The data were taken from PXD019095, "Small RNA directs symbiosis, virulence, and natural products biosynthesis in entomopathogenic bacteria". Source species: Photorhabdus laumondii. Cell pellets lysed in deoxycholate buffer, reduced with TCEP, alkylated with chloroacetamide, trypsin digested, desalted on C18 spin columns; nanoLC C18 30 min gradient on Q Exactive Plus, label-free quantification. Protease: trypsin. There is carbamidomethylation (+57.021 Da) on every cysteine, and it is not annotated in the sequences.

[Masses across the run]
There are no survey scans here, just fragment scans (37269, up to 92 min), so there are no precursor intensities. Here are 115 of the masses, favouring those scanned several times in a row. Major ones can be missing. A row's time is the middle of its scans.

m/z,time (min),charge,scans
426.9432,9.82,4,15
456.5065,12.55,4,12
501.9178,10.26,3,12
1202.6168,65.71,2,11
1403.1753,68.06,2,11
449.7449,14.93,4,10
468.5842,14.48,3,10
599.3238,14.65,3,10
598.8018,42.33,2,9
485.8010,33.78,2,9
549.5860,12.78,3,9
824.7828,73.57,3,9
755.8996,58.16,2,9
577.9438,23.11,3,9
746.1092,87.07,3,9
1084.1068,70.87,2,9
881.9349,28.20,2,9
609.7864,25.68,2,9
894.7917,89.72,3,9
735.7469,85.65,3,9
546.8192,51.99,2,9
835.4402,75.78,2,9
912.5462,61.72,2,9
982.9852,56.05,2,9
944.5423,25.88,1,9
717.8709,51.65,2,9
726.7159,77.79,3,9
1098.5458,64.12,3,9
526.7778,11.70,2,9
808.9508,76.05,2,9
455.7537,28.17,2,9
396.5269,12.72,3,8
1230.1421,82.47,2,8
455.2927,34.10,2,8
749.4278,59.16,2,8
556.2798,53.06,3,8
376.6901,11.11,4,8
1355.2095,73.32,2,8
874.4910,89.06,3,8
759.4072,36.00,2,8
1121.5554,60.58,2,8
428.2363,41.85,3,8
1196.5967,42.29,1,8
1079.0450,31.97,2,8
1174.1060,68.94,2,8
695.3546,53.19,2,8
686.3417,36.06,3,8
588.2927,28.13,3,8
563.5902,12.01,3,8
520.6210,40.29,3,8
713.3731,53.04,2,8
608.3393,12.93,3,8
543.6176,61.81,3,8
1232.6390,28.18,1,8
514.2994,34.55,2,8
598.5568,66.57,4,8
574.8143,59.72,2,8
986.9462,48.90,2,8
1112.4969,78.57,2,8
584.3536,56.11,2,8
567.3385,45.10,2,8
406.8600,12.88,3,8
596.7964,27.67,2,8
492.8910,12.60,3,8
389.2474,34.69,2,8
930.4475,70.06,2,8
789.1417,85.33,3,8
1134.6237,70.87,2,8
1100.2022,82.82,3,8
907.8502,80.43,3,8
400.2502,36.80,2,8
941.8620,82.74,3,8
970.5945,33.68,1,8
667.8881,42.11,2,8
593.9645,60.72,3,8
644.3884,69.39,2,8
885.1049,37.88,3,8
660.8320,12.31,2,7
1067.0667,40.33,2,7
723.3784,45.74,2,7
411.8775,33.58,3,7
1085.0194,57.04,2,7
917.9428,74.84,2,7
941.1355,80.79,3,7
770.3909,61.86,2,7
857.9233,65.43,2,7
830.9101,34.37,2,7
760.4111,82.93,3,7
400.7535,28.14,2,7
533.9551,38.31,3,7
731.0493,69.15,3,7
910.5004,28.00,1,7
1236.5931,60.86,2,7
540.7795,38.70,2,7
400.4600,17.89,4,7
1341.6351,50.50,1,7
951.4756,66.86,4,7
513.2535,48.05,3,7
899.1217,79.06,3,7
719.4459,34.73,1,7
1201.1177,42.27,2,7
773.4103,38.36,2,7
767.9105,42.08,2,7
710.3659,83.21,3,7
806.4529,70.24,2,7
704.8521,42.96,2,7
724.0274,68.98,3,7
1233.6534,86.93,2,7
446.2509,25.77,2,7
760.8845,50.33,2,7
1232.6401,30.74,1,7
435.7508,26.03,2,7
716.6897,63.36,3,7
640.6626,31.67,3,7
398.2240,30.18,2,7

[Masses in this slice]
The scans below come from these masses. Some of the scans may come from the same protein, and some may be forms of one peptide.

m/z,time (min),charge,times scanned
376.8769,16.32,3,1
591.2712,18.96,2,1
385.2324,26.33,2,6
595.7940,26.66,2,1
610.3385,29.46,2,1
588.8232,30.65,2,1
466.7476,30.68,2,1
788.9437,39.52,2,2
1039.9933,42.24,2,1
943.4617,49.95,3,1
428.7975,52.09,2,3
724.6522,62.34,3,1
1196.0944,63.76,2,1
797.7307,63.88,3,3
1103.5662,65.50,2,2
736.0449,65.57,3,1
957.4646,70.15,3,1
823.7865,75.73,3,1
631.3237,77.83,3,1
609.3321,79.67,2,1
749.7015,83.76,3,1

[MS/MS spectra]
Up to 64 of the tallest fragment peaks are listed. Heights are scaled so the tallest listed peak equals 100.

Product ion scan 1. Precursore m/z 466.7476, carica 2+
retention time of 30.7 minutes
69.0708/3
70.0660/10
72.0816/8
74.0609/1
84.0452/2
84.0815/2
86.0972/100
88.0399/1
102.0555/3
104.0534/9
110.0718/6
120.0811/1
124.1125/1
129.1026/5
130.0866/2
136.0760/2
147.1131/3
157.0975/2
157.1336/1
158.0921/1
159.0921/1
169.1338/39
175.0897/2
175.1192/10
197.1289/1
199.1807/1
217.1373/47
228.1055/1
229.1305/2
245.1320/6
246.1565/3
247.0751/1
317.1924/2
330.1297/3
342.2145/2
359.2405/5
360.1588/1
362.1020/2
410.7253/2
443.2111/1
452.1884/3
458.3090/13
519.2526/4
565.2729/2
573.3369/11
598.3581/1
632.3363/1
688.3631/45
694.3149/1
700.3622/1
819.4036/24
Candidate: IMDDVLAR (99%)
Protein: mRNA interferase PemK (GPY51_03895, A0A6L9JMS8)
Explained peaks:
72.0816,imm(V)
86.0972,imm(L/I)
88.0399,imm(D)
104.0534,imm(M)
158.0921,y1-NH3
175.1192,y1
217.1373,a2
229.1305,y2-NH3
245.1320,b2
246.1565,y2
247.0751,internal-MD
330.1297,internal-DDV
342.2145,y3-NH3
359.2405,y3
360.1588,b3
362.1020,internal-MDD
443.2111,internal-DDVL
458.3090,y4
573.3369,y5
688.3631,y6
819.4036,y7

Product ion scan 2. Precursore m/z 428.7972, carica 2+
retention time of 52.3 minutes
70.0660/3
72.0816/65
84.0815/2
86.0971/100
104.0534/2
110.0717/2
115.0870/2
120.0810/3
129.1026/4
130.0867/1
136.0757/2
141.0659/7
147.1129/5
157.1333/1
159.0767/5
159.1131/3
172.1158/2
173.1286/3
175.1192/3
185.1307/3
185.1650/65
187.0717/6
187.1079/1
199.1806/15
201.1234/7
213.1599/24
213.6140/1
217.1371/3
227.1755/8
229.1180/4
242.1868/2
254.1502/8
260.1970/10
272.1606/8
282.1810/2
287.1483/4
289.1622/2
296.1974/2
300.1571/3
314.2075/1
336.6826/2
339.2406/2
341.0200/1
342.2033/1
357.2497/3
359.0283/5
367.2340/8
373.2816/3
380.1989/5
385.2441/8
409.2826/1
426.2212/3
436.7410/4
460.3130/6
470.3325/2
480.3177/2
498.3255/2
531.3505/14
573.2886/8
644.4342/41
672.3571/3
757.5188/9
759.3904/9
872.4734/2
Candidate: VLLASILK (99%)
Protein: DUF2594 family protein (GPY51_08170, A0A6L9JJ22)
Explained peaks:
72.0816,imm(V)
84.0815,imm(K-NH3)
86.0971,imm(L/I)
129.1026,y1-H2O
130.0867,y1-NH3
141.0659,internal-AS-H2O
147.1129,y1
157.1333,internal-LA-CO
159.0767,internal-AS
173.1286,internal-SI-CO
185.1307,internal-LA
185.1650,a2
199.1806,internal-LL-CO
201.1234,internal-SI
213.1599,b2
227.1755,internal-LL
242.1868,y2-H2O
254.1502,internal-LAS-H2O
260.1970,y2
272.1606,internal-LAS
314.2075,y6-NH3++
373.2816,y3
385.2441,internal-LLAS
460.3130,y4
531.3505,y5
644.4342,y6
757.5188,y7

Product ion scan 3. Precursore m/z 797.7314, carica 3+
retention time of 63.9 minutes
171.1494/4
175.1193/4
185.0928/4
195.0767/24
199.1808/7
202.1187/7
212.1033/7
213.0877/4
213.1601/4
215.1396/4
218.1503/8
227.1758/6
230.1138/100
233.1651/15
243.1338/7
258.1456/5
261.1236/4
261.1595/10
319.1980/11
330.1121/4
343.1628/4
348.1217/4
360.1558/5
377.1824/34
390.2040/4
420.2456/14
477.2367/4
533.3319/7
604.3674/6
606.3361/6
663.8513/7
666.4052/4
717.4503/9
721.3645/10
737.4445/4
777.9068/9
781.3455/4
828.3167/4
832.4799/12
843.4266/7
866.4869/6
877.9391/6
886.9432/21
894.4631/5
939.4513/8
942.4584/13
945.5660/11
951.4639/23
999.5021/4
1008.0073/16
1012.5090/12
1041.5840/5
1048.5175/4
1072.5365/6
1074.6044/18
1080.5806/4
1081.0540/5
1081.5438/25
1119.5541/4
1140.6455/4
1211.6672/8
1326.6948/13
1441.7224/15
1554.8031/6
Candidate: no reliable match

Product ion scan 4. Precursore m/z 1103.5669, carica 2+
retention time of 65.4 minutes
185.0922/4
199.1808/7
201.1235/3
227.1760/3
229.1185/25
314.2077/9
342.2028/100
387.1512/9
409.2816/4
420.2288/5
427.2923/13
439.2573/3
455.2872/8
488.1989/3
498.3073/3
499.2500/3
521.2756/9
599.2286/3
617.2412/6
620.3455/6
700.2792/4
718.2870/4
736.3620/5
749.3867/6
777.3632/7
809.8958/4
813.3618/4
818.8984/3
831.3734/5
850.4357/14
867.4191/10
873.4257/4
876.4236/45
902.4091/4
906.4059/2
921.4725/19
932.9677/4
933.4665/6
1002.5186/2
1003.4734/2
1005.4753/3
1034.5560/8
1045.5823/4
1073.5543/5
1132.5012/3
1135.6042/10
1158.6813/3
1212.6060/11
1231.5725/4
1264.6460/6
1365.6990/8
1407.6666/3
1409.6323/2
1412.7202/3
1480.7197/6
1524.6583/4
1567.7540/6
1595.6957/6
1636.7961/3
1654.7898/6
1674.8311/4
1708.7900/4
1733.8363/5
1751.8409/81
Candidate: IDLIPSSDTETLATEVTCLK (99%)
Protein: DUF2594 family protein (GPY51_08170, A0A6L9JJ22)
Explained peaks:
185.0922,internal-PS
199.1808,internal-LI-CO
201.1235,a2
227.1760,internal-LI
229.1185,b2
314.2077,a3
342.2028,b3
387.1512,internal-PSSD
420.2288,y3
427.2923,a4
439.2573,internal-DLIP
455.2872,b4
488.1989,internal-PSSDT
521.2756,y4
617.2412,internal-PSSDTE
620.3455,y5
749.3867,y6
818.8984,y15-H2O++
850.4357,y7
867.4191,y16-H2O++
876.4236,y16++
921.4725,y8
932.9677,y17++
933.4665,y17++ iso1
1034.5560,y9
1135.6042,y10
1264.6460,y11
1365.6990,y12
1480.7197,y13
1567.7540,y14
1654.7898,y15
1733.8363,y16-H2O
1751.8409,y16

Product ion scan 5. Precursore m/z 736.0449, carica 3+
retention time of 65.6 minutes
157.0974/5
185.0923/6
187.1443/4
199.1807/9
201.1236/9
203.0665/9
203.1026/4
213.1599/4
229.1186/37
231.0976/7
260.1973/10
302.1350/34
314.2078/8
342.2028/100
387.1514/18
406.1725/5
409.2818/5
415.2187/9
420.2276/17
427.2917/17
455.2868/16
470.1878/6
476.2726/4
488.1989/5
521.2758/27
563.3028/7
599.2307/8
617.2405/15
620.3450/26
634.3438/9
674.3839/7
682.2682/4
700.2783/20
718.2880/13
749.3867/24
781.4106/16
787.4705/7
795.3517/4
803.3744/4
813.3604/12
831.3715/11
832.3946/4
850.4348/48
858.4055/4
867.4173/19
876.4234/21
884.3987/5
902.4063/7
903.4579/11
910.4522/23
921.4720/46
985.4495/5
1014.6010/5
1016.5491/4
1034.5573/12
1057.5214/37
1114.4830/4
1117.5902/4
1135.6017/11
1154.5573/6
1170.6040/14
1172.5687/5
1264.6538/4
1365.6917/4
The same neutral mass as scan 4, at another charge and at about the same time. Recurring here: scan 4's y6, y7, y8, y9, y10, y11, y12 and y16++.
Candidate: IDLIPSSDTETLATEVTCLK (99%)
Protein: DUF2594 family protein (GPY51_08170, A0A6L9JJ22)
Explained peaks:
157.0974,internal-PS-CO
185.0923,internal-PS
201.1236,a2
203.1026,internal-TE-CO
229.1186,b2
231.0976,internal-TE
260.1973,y2
314.2078,a3
342.2028,b3
387.1514,internal-PSSD
420.2276,y3
427.2917,a4
455.2868,b4
488.1989,internal-PSSDT
521.2758,y4
617.2405,internal-PSSDTE
620.3450,y5
749.3867,y6
850.4348,y7
867.4173,y16-H2O++
876.4234,y16++
903.4579,y8-H2O
921.4720,y8
1016.5491,y9-H2O
1034.5573,y9
1117.5902,y10-H2O
1135.6017,y10
1154.5573,b11-H2O
1172.5687,b11
1264.6538,y11
1365.6917,y12
Further peaks fit a co-eluting peptide: SDVLFEFASSELK (2+, m/z 736.37): b2 203.0665, b3 302.1350, b4 415.2187, y4 476.2726, y5 563.3028, y6 634.3438, y7 781.4106, y8 910.4522, y9 1057.5214, y10 1170.6040

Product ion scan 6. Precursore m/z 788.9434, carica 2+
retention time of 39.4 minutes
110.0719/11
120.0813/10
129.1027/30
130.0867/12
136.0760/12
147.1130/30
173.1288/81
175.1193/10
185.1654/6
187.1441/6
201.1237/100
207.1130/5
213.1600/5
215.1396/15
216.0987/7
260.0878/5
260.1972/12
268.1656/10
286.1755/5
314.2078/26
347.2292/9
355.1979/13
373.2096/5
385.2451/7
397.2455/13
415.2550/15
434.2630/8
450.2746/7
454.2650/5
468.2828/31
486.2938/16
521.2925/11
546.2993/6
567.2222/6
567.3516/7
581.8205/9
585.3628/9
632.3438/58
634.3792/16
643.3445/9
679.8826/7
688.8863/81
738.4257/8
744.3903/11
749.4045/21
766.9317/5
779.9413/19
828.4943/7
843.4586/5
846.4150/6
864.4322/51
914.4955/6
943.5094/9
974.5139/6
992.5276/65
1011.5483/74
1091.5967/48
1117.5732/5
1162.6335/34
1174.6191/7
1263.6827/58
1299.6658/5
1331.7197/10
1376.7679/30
Candidate: unidentified

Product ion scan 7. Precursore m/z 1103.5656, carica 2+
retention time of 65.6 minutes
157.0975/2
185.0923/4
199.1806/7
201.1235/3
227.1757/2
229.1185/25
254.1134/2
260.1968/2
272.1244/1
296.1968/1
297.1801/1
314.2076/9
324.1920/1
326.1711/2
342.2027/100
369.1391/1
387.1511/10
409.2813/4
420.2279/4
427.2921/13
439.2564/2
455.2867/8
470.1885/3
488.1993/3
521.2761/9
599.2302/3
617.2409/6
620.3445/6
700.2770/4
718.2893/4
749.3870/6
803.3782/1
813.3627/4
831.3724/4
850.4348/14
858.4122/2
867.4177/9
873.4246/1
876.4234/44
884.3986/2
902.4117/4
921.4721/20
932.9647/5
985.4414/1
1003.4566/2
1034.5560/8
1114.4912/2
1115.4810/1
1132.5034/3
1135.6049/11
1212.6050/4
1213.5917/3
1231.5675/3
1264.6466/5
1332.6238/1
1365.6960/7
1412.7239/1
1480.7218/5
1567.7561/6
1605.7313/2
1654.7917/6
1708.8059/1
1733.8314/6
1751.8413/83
The same precursor as scan 4 and at about the same time. The peaks in common include that scan's y11, y12, y13, y14, y15, y16, y16++ and y17++.
Candidate: IDLIPSSDTETLATEVTCLK (99%)
Protein: DUF2594 family protein (GPY51_08170, A0A6L9JJ22)
Explained peaks:
157.0975,internal-PS-CO
185.0923,internal-PS
199.1806,internal-LI-CO
201.1235,a2
227.1757,internal-LI
229.1185,b2
254.1134,internal-PSS-H2O
260.1968,y2
272.1244,internal-PSS
314.2076,a3
324.1920,b3-H2O
342.2027,b3
387.1511,internal-PSSD
420.2279,y3
427.2921,a4
439.2564,internal-DLIP
455.2867,b4
488.1993,internal-PSSDT
521.2761,y4
617.2409,internal-PSSDTE
620.3445,y5
749.3870,y6
850.4348,y7
867.4177,y16-H2O++
876.4234,y16++
921.4721,y8
932.9647,y17++
1034.5560,y9
1135.6049,y10
1264.6466,y11
1365.6960,y12
1480.7218,y13
1567.7561,y14
1654.7917,y15
1733.8314,y16-H2O
1751.8413,y16

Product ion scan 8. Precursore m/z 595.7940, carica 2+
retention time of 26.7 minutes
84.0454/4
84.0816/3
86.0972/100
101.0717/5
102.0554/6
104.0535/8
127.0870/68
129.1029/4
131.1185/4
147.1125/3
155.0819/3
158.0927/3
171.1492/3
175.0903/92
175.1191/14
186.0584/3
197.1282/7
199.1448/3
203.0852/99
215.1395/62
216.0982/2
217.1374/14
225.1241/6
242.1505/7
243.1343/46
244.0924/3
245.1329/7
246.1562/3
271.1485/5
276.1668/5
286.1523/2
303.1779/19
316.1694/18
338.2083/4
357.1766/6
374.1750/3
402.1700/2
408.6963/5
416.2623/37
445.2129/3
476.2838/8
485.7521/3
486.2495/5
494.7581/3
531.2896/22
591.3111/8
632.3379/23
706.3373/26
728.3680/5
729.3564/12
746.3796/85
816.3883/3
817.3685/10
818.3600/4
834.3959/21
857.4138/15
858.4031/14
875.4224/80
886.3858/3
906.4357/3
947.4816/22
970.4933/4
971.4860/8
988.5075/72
Candidate: AMLENTDLGAR (99%)
Protein: ATP-dependent protease subunit HslV (hslV, Q7MYC2)
Explained peaks:
84.0454,imm(E-H2O)
86.0972,imm(L/I)
102.0554,imm(E)
104.0535,imm(M)
158.0927,y1-NH3
175.0903,a2
175.1191,y1
203.0852,b2
215.1395,internal-LE-CO
216.0982,internal-NT
217.1374,internal-ML-CO
225.1241,internal-LE-H2O
242.1505,internal-LGA
243.1343,internal-LE
244.0924,internal-EN
245.1329,internal-ML
246.1562,y2
286.1523,y3-NH3
303.1779,y3
316.1694,b3
357.1766,internal-LEN
374.1750,internal-MLE
416.2623,y4
445.2129,b4
485.7521,y9-H2O++
494.7581,y9++
531.2896,y5
632.3379,y6
728.3680,y7-H2O
729.3564,y7-NH3
746.3796,y7
857.4138,y8-H2O
858.4031,y8-NH3
875.4224,y8
970.4933,y9-H2O
971.4860,y9-NH3
988.5075,y9

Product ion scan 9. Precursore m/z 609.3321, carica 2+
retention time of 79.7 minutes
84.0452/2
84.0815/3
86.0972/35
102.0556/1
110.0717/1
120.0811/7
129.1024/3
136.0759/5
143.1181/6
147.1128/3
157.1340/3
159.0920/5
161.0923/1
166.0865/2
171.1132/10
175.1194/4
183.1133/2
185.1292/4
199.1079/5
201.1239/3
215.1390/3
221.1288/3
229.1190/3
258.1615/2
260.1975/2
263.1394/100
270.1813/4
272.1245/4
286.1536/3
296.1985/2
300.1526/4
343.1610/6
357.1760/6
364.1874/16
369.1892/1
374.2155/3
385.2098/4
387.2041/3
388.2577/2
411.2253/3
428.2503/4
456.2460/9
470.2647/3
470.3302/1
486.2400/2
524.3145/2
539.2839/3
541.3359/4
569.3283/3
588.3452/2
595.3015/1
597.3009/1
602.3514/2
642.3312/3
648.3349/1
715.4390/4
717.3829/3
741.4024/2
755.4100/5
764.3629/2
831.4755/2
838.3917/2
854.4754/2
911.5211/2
Candidate: no reliable match

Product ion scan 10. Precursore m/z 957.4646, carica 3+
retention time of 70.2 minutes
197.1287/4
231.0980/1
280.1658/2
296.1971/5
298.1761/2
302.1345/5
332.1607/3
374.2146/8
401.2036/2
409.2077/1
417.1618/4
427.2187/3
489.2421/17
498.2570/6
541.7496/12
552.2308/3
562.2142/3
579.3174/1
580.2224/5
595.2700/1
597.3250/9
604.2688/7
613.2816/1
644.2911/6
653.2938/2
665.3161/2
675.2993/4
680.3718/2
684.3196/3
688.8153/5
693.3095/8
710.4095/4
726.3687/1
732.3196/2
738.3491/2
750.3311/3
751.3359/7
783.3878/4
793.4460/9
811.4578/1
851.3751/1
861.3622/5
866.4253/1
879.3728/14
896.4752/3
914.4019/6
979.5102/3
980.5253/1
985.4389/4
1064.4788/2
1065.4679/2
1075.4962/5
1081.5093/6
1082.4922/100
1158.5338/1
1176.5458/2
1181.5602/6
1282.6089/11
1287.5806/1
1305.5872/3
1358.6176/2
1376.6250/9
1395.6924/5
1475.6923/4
Candidate: unidentified
A peptide near this m/z would explain some peaks: TAEDYLGEPVTEAVITVPAYFNDAQR (3+, m/z 957.14): b3 302.1345, y3 374.2146, b4 417.1618, y4 489.2421, b5 580.2224, b6 693.3095, b7 750.3311, b8 879.3728, b10 1075.4962, y9 1081.5093, b11 1176.5458, b12 1305.5872, b13 1376.6250, b14 1475.6923

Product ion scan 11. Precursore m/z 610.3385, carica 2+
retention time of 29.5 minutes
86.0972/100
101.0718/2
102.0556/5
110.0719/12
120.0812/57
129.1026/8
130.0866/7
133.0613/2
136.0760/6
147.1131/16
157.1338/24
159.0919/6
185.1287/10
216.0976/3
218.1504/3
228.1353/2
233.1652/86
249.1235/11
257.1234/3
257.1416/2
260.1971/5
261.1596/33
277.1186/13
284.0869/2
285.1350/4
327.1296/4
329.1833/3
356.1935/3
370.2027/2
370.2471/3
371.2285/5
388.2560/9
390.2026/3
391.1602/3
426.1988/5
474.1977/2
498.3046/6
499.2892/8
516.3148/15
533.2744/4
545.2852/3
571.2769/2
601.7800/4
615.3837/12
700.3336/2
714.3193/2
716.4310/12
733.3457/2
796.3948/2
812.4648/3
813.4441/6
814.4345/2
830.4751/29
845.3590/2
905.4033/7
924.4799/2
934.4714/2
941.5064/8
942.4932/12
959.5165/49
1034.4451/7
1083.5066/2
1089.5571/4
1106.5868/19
Candidate: IFENTVQQIK (99%)
Protein: DUF2594 family protein (GPY51_08170, A0A6L9JJ22)
Explained peaks:
86.0972,imm(L/I)
101.0718,imm(Q)
102.0556,imm(E)
120.0812,imm(F)
129.1026,y1-H2O
130.0866,y1-NH3
147.1131,y1
216.0976,internal-NT
228.1353,internal-VQ
233.1652,a2
249.1235,internal-FE-CO
257.1234,internal-QQ
260.1971,y2
261.1596,b2
277.1186,internal-FE
329.1833,internal-TVQ
356.1935,internal-VQQ
370.2027,internal-QQI
370.2471,y3-H2O
371.2285,y3-NH3
388.2560,y3
390.2026,b3
391.1602,internal-FEN
498.3046,y4-H2O
499.2892,y4-NH3
516.3148,y4
545.2852,y9-NH3++
615.3837,y5
716.4310,y6
812.4648,y7-H2O
813.4441,y7-NH3
814.4345,y7-NH3 iso1
830.4751,y7
941.5064,y8-H2O
959.5165,y8
1089.5571,y9-NH3
1106.5868,y9

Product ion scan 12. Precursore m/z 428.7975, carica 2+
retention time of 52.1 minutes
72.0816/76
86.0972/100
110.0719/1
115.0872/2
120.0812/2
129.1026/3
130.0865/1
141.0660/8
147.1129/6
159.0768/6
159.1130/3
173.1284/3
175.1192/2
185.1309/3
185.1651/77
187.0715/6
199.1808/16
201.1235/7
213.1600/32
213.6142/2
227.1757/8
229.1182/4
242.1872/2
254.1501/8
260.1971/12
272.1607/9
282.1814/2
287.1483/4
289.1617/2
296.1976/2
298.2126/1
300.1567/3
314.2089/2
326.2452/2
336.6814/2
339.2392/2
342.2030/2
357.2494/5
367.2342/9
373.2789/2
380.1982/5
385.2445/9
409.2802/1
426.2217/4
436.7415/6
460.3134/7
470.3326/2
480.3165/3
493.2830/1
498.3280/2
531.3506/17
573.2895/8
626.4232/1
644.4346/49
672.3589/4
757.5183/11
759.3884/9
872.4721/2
The same precursor as scan 2 and at about the same time. Shared peaks include scan 2's b2, y1, y2, y3, y4, y5, y6 and y7.
Candidate: VLLASILK (99%)
Protein: DUF2594 family protein (GPY51_08170, A0A6L9JJ22)
Explained peaks:
72.0816,imm(V)
86.0972,imm(L/I)
129.1026,y1-H2O
130.0865,y1-NH3
141.0660,internal-AS-H2O
147.1129,y1
159.0768,internal-AS
173.1284,internal-SI-CO
185.1309,internal-LA
185.1651,a2
199.1808,internal-LL-CO
201.1235,internal-SI
213.1600,b2
227.1757,internal-LL
242.1872,y2-H2O
254.1501,internal-LAS-H2O
260.1971,y2
272.1607,internal-LAS
298.2126,internal-LLA
314.2089,y6-NH3++
326.2452,b3
373.2789,y3
385.2445,internal-LLAS
460.3134,y4
531.3506,y5
626.4232,y6-H2O
644.4346,y6
757.5183,y7

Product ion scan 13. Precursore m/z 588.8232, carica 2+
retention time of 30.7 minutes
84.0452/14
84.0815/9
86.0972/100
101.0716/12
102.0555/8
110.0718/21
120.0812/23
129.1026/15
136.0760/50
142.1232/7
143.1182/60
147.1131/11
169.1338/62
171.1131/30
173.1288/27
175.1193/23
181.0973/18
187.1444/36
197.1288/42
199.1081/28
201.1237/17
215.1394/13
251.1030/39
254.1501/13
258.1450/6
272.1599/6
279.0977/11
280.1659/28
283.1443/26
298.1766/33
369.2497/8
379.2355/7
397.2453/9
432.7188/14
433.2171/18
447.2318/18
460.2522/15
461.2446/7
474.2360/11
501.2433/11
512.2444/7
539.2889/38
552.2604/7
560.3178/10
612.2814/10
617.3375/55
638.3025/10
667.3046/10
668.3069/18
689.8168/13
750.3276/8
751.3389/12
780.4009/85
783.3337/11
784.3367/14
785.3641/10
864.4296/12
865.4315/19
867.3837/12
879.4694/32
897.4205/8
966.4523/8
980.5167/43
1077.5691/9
Candidate: VPTVYGIGNTR (99%)
Protein: Phosphotransferase (GPY51_20575, A0A6L9JSK9)
Explained peaks:
86.0972,imm(L/I)
136.0760,imm(Y)
143.1182,internal-GI-CO
169.1338,a2
171.1131,internal-GI
173.1288,internal-TV-CO
175.1193,y1
181.0973,internal-PT-H2O
197.1288,b2
199.1081,internal-PT
201.1237,internal-TV
280.1659,b3-H2O
298.1766,b3
369.2497,a4
379.2355,b4-H2O
397.2453,b4
447.2318,y4
461.2446,internal-PTVY
539.2889,y10++
780.4009,y7
879.4694,y8
980.5167,y9
1077.5691,y10

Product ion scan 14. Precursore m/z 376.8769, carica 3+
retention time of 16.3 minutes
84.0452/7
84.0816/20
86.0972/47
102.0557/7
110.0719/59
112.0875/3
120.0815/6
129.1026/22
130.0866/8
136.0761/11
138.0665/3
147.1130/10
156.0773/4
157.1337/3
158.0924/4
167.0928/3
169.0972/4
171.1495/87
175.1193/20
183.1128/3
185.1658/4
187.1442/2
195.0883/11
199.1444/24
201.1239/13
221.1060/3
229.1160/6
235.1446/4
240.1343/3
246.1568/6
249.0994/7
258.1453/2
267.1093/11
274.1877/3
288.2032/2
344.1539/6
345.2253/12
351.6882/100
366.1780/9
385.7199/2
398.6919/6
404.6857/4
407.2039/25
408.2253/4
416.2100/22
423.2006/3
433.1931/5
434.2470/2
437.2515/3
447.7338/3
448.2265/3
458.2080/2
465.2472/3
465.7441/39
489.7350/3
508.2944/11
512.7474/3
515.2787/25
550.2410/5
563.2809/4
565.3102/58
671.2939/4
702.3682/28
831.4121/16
Candidate: VVVEHGYVAR (99%)
Protein: Uncharacterized protein (GPY51_22220, A0A6L9JUS7)
Explained peaks:
84.0452,imm(E-H2O)
102.0557,imm(E)
110.0719,imm(H)
112.0875,imm(R-NH3)
136.0761,imm(Y)
158.0924,y1-NH3
167.0928,internal-HG-CO
171.1495,a2
175.1193,y1
195.0883,internal-HG
199.1444,b2
201.1239,internal-VE-CO
229.1160,internal-VE
246.1568,y2
249.0994,internal-EH-H2O
267.1093,internal-EH
345.2253,y3
351.6882,y6++
366.1780,internal-VEH
407.2039,y7-H2O++
416.2100,y7++
423.2006,internal-VEHG
465.2472,internal-VVEH
465.7441,y8++
508.2944,y4
515.2787,y9++
565.3102,y5
702.3682,y6
831.4121,y7

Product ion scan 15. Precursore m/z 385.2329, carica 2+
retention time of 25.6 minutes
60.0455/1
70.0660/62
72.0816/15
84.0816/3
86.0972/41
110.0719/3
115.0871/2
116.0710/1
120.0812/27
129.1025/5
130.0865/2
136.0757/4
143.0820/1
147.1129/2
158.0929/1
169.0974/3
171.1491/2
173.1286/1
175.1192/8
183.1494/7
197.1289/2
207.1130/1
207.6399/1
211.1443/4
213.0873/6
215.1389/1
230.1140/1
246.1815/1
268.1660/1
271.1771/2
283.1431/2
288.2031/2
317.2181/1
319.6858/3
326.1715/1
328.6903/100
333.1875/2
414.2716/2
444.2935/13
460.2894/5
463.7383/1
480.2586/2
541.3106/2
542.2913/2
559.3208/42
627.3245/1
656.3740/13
Candidate: (pyro)-QVNAKVK (55%); LDPVIGR (10%); something else (35%)
Protein: Uncharacterized protein (GPY51_12295, A0A6L9JJV7), if the peptide is right
Explained peaks (top candidate):
72.0816,imm(V)
84.0816,imm(K-NH3)
129.1025,y1-H2O
130.0865,y1-NH3
147.1129,y1
246.1815,y2

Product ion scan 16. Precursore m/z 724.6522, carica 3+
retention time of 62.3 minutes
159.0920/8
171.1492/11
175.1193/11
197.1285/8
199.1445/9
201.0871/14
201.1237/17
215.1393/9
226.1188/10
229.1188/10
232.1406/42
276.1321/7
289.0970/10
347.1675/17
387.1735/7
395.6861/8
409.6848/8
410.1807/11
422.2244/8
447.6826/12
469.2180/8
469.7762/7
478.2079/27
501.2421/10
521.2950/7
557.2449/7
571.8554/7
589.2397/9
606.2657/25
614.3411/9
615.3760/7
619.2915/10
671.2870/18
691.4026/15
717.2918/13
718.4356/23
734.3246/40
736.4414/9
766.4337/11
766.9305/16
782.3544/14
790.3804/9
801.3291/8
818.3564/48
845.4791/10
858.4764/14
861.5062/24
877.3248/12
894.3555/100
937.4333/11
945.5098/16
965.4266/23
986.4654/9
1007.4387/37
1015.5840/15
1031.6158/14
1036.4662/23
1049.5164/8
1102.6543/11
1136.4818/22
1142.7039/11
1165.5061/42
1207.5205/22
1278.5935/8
Candidate: not identified

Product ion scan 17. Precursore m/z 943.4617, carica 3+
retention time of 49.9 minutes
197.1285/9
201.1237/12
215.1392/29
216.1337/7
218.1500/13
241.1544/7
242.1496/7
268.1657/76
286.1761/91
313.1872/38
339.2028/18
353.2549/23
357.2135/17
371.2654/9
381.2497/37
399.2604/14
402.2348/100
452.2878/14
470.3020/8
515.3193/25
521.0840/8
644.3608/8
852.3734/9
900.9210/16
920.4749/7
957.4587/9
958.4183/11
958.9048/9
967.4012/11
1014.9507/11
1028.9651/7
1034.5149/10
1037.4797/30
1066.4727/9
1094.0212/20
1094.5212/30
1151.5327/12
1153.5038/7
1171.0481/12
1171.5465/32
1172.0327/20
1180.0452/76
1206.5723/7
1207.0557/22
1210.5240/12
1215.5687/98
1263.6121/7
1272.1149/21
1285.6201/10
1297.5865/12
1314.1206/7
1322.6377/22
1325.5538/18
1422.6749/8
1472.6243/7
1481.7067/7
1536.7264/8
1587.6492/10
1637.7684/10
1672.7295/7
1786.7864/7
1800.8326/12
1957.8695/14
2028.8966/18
Candidate: ALTIAGDICIYTNHNHNFEELPSKA (99%)
Protein: ATP-dependent protease subunit HslV (hslV, Q7MYC2)
Explained peaks:
197.1285,internal-LT-H2O
201.1237,y2-NH3
215.1392,internal-LT
216.1337,internal-SK
218.1500,y2
242.1496,internal-IAG
268.1657,b3-H2O
286.1761,b3
313.1872,internal-PSK
371.2654,a4
381.2497,b4-H2O
399.2604,b4
402.2348,y4
452.2878,b5-H2O
470.3020,b5
515.3193,y5
644.3608,y6
900.9210,y15++
920.4749,y8
957.4587,y16++
1028.9651,y17-NH3++
1034.5149,y9
1037.4797,y17++
1094.0212,y18++
1094.5212,y18++ iso1
1151.5327,y19++
1171.0481,y20-H2O++
1171.5465,y20-H2O++ iso1
1172.0327,y20-H2O++ iso2
1180.0452,y20++
1207.0557,y21-NH3++
1215.5687,y21++
1272.1149,y22++
1285.6201,y11
1314.1206,y23-NH3++
1322.6377,y23++
1422.6749,y12
1536.7264,y13
1637.7684,y14
1800.8326,y15

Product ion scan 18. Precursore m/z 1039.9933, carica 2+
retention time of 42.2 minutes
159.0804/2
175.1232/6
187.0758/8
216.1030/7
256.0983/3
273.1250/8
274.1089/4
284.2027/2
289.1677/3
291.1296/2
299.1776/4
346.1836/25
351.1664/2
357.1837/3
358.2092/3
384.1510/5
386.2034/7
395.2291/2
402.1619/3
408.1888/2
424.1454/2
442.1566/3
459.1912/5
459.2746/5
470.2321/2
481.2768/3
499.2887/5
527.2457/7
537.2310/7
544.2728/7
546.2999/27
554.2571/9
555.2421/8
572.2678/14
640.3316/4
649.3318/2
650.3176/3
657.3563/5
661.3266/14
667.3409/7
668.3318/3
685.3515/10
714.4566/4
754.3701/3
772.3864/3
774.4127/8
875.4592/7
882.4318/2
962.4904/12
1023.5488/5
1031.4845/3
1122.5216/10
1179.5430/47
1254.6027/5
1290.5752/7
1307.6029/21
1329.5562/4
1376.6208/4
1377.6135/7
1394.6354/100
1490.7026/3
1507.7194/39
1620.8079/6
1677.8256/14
Candidate: GESQGLISQGCSTLDSIGNR (99%)
Protein: Photorhabdus luminescens subsp. laumondii TTO1 complete genome segment 9/17 (plu2568, Q7N3Y9)
Explained peaks:
273.1250,internal-SQG
284.2027,internal-GLI
346.1836,y3
384.1510,b4-H2O
386.2034,internal-SQGL
402.1619,b4
442.1566,b5-NH3
544.2728,a6
546.2999,y5
554.2571,b6-H2O
555.2421,b6-NH3
572.2678,b6
657.3563,a7
661.3266,y6
667.3409,b7-H2O
668.3318,b7-NH3
685.3515,b7
754.3701,y14++
772.3864,b8
774.4127,y7
875.4592,y8
882.4318,b9-H2O
962.4904,y9
1031.4845,precursor-NH3++
1122.5216,y10
1179.5430,y11
1290.5752,y12-NH3
1307.6029,y12
1376.6208,y13-H2O
1377.6135,y13-NH3
1394.6354,y13
1490.7026,y14-NH3
1507.7194,y14
1620.8079,y15
1677.8256,y16

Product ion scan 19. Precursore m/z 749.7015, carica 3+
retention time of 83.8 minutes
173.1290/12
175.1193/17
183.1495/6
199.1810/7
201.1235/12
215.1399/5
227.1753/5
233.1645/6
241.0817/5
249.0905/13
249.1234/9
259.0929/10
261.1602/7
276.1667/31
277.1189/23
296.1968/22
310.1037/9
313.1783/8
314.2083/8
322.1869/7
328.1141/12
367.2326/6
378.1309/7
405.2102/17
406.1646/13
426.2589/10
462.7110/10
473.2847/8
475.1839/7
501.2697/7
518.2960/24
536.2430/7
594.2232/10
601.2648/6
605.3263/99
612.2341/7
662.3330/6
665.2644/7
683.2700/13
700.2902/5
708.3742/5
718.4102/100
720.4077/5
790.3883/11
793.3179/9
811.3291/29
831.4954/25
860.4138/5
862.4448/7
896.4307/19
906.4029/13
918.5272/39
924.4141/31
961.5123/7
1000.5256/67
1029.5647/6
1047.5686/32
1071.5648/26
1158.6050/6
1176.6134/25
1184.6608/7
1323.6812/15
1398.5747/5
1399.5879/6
Candidate: M(ox)TESFAQLFEESLLSIETR (90%)
Protein: 30S ribosomal protein S1 (rpsA, A0A6L9JGS6)
Explained peaks:
173.1290,internal-SL-CO
175.1193,y1
199.1810,internal-LL-CO
201.1235,internal-SL
227.1753,internal-LL
233.1645,internal-LF-CO
241.0817,internal-EE-H2O
249.0905,b2
249.1234,internal-FE-CO
259.0929,internal-EE
261.1602,internal-LF
276.1667,y2
277.1189,internal-FE
296.1968,internal-SLL-H2O
314.2083,internal-SLL
378.1309,b3
405.2102,y3
406.1646,internal-FEE
501.2697,y4-NH3
518.2960,y4
594.2232,b5-H2O
605.3263,y5
612.2341,b5
665.2644,b6-H2O
683.2700,b6
718.4102,y6
793.3179,b7-H2O
811.3291,b7
831.4954,y7
860.4138,b8-CH4SO
896.4307,a8
906.4029,b8-H2O
918.5272,y8
924.4141,b8
1029.5647,y9-H2O
1047.5686,y9
1158.6050,y10-H2O
1176.6134,y10
1323.6812,y11

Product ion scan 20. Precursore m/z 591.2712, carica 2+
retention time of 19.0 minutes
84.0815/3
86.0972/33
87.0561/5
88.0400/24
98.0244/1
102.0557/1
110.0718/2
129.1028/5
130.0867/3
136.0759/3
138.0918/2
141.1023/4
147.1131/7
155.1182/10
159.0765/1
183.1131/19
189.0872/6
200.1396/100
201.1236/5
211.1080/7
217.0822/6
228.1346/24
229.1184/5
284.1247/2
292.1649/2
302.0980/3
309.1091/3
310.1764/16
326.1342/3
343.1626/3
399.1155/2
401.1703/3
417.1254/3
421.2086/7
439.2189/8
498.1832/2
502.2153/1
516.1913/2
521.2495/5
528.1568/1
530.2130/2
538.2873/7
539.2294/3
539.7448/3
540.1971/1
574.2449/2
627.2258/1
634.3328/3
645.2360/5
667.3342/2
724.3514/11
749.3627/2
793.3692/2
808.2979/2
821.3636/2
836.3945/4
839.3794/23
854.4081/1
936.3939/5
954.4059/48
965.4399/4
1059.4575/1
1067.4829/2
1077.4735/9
Candidate: no confident match
A peptide near this m/z would explain some peaks: NLDNGEVEYK (2+, m/z 590.78): y1 147.1131, b2 228.1346, y2 310.1764, b3 343.1626, y3 439.2189, y4 538.2873, y5 667.3342, y6 724.3514

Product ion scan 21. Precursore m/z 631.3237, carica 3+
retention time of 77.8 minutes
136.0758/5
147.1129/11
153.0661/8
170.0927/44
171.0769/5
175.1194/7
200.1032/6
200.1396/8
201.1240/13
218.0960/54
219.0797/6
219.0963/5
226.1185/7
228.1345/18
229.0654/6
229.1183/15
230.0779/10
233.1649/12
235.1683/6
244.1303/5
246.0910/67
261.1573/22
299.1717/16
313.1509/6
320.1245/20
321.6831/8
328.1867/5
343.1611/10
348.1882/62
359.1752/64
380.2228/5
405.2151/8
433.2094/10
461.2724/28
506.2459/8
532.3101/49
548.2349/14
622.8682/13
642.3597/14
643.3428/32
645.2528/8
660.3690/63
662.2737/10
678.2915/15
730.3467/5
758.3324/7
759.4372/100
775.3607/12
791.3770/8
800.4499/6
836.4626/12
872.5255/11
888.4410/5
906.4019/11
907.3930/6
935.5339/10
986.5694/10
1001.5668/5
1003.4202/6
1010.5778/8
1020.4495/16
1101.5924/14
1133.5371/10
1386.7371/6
Candidate: NMIFGDIDNIVQAISNK (99%)
Protein: Phosphotransferase (GPY51_20575, A0A6L9JSK9)
Explained peaks:
147.1129,y1
200.1032,internal-QA
200.1396,internal-NI-CO
201.1240,internal-IS
218.0960,a2
219.0963,a2 iso1
228.1345,internal-NI
229.0654,b2-NH3
229.1183,internal-DI
230.0779,internal-DN
244.1303,y2-NH3
246.0910,b2
261.1573,y2
299.1717,internal-VQA
320.1245,internal-FGD
321.6831,y6-H2O++
343.1611,internal-IDN
348.1882,y3
359.1752,b3
380.2228,y7++
433.2094,internal-IFGD
461.2724,y4
506.2459,b4
532.3101,y5
642.3597,y6-H2O
643.3428,y6-NH3
660.3690,y6
678.2915,b6
759.4372,y7
791.3770,b7
872.5255,y8
906.4019,b8
907.3930,b8 iso1
986.5694,y9
1003.4202,b9-NH3
1020.4495,b9
1101.5924,y10
1133.5371,b10
1386.7371,y13

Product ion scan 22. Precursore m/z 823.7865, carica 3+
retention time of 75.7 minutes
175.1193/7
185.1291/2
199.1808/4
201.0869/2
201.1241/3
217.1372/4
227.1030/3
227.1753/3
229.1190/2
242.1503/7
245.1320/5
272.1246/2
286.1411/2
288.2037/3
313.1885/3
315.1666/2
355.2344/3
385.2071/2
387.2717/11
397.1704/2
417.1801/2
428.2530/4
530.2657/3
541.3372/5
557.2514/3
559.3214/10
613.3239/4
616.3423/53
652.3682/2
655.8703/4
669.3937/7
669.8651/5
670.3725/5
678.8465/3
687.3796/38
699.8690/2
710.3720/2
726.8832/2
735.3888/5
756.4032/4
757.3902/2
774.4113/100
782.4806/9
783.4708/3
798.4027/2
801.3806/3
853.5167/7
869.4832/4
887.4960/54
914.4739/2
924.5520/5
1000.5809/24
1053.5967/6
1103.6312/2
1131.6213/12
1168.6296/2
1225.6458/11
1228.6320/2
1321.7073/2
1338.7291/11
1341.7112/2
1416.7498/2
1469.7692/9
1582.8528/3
Candidate: not identified

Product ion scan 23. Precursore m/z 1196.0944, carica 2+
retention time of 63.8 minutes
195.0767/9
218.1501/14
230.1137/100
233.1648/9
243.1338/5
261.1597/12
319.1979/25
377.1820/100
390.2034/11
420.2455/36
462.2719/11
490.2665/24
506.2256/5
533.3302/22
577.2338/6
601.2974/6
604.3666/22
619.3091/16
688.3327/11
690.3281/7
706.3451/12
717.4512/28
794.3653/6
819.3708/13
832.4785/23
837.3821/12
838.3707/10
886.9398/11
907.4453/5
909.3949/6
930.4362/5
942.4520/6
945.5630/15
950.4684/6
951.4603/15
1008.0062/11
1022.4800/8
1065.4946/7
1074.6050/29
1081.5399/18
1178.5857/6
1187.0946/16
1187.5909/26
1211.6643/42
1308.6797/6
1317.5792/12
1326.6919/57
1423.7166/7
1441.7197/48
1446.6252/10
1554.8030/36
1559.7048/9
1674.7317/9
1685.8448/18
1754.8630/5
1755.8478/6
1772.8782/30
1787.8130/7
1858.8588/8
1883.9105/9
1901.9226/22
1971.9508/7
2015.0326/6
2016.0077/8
Candidate: unassigned

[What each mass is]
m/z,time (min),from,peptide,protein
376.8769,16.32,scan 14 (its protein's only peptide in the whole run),VVVEHGYVAR,Uncharacterized protein (A0A6L9JUS7) (rests on one peptide)
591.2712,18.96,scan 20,unassigned,-
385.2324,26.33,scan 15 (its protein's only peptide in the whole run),(pyro)-QVNAKVK (uncertain),"Uncharacterized protein (A0A6L9JJV7), if the peptide is right (rests on one peptide)"
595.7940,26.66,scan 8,AMLENTDLGAR,hslV
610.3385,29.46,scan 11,IFENTVQQIK,DUF2594 family protein (A0A6L9JJ22)
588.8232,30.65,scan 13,VPTVYGIGNTR,Phosphotransferase (A0A6L9JSK9)
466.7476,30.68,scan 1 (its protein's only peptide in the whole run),IMDDVLAR,mRNA interferase PemK (A0A6L9JMS8) (rests on one peptide)
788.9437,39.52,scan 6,unassigned,-
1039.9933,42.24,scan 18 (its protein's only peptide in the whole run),GESQGLISQGCSTLDSIGNR,Photorhabdus luminescens subsp. laumondii TTO1 complete genome segment 9/17 (Q7N3Y9) (rests on one peptide)
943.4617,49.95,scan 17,ALTIAGDICIYTNHNHNFEELPSKA,hslV
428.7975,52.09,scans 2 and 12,VLLASILK,DUF2594 family protein (A0A6L9JJ22)
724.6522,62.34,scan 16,unassigned,-
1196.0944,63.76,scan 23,unassigned,-
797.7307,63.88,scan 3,unassigned,-
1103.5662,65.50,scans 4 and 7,IDLIPSSDTETLATEVTCLK,DUF2594 family protein (A0A6L9JJ22)
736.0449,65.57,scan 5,IDLIPSSDTETLATEVTCLK,DUF2594 family protein (A0A6L9JJ22)
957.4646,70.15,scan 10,unassigned,-
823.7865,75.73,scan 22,unassigned,-
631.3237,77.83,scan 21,NMIFGDIDNIVQAISNK,Phosphotransferase (A0A6L9JSK9)
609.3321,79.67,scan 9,unassigned,-
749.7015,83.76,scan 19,M(ox)TESFAQLFEESLLSIETR,rpsA

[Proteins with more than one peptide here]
- Scans 2, 4, 5, 7, 11 and 12: 3 peptides of DUF2594 family protein (GPY51_08170, A0A6L9JJ22). These scans cover residues 4-31 and 60-69 of its 74 residues.
- Scans 8 and 17: 2 peptides of ATP-dependent protease subunit HslV (hslV, Q7MYC2). These scans cover residues 136-146 and 152-176 of its 176 residues.
- Scans 13 and 21: 2 peptides of Phosphotransferase (GPY51_20575, A0A6L9JSK9). These scans cover residues 73-83 and 163-179 of its 289 residues.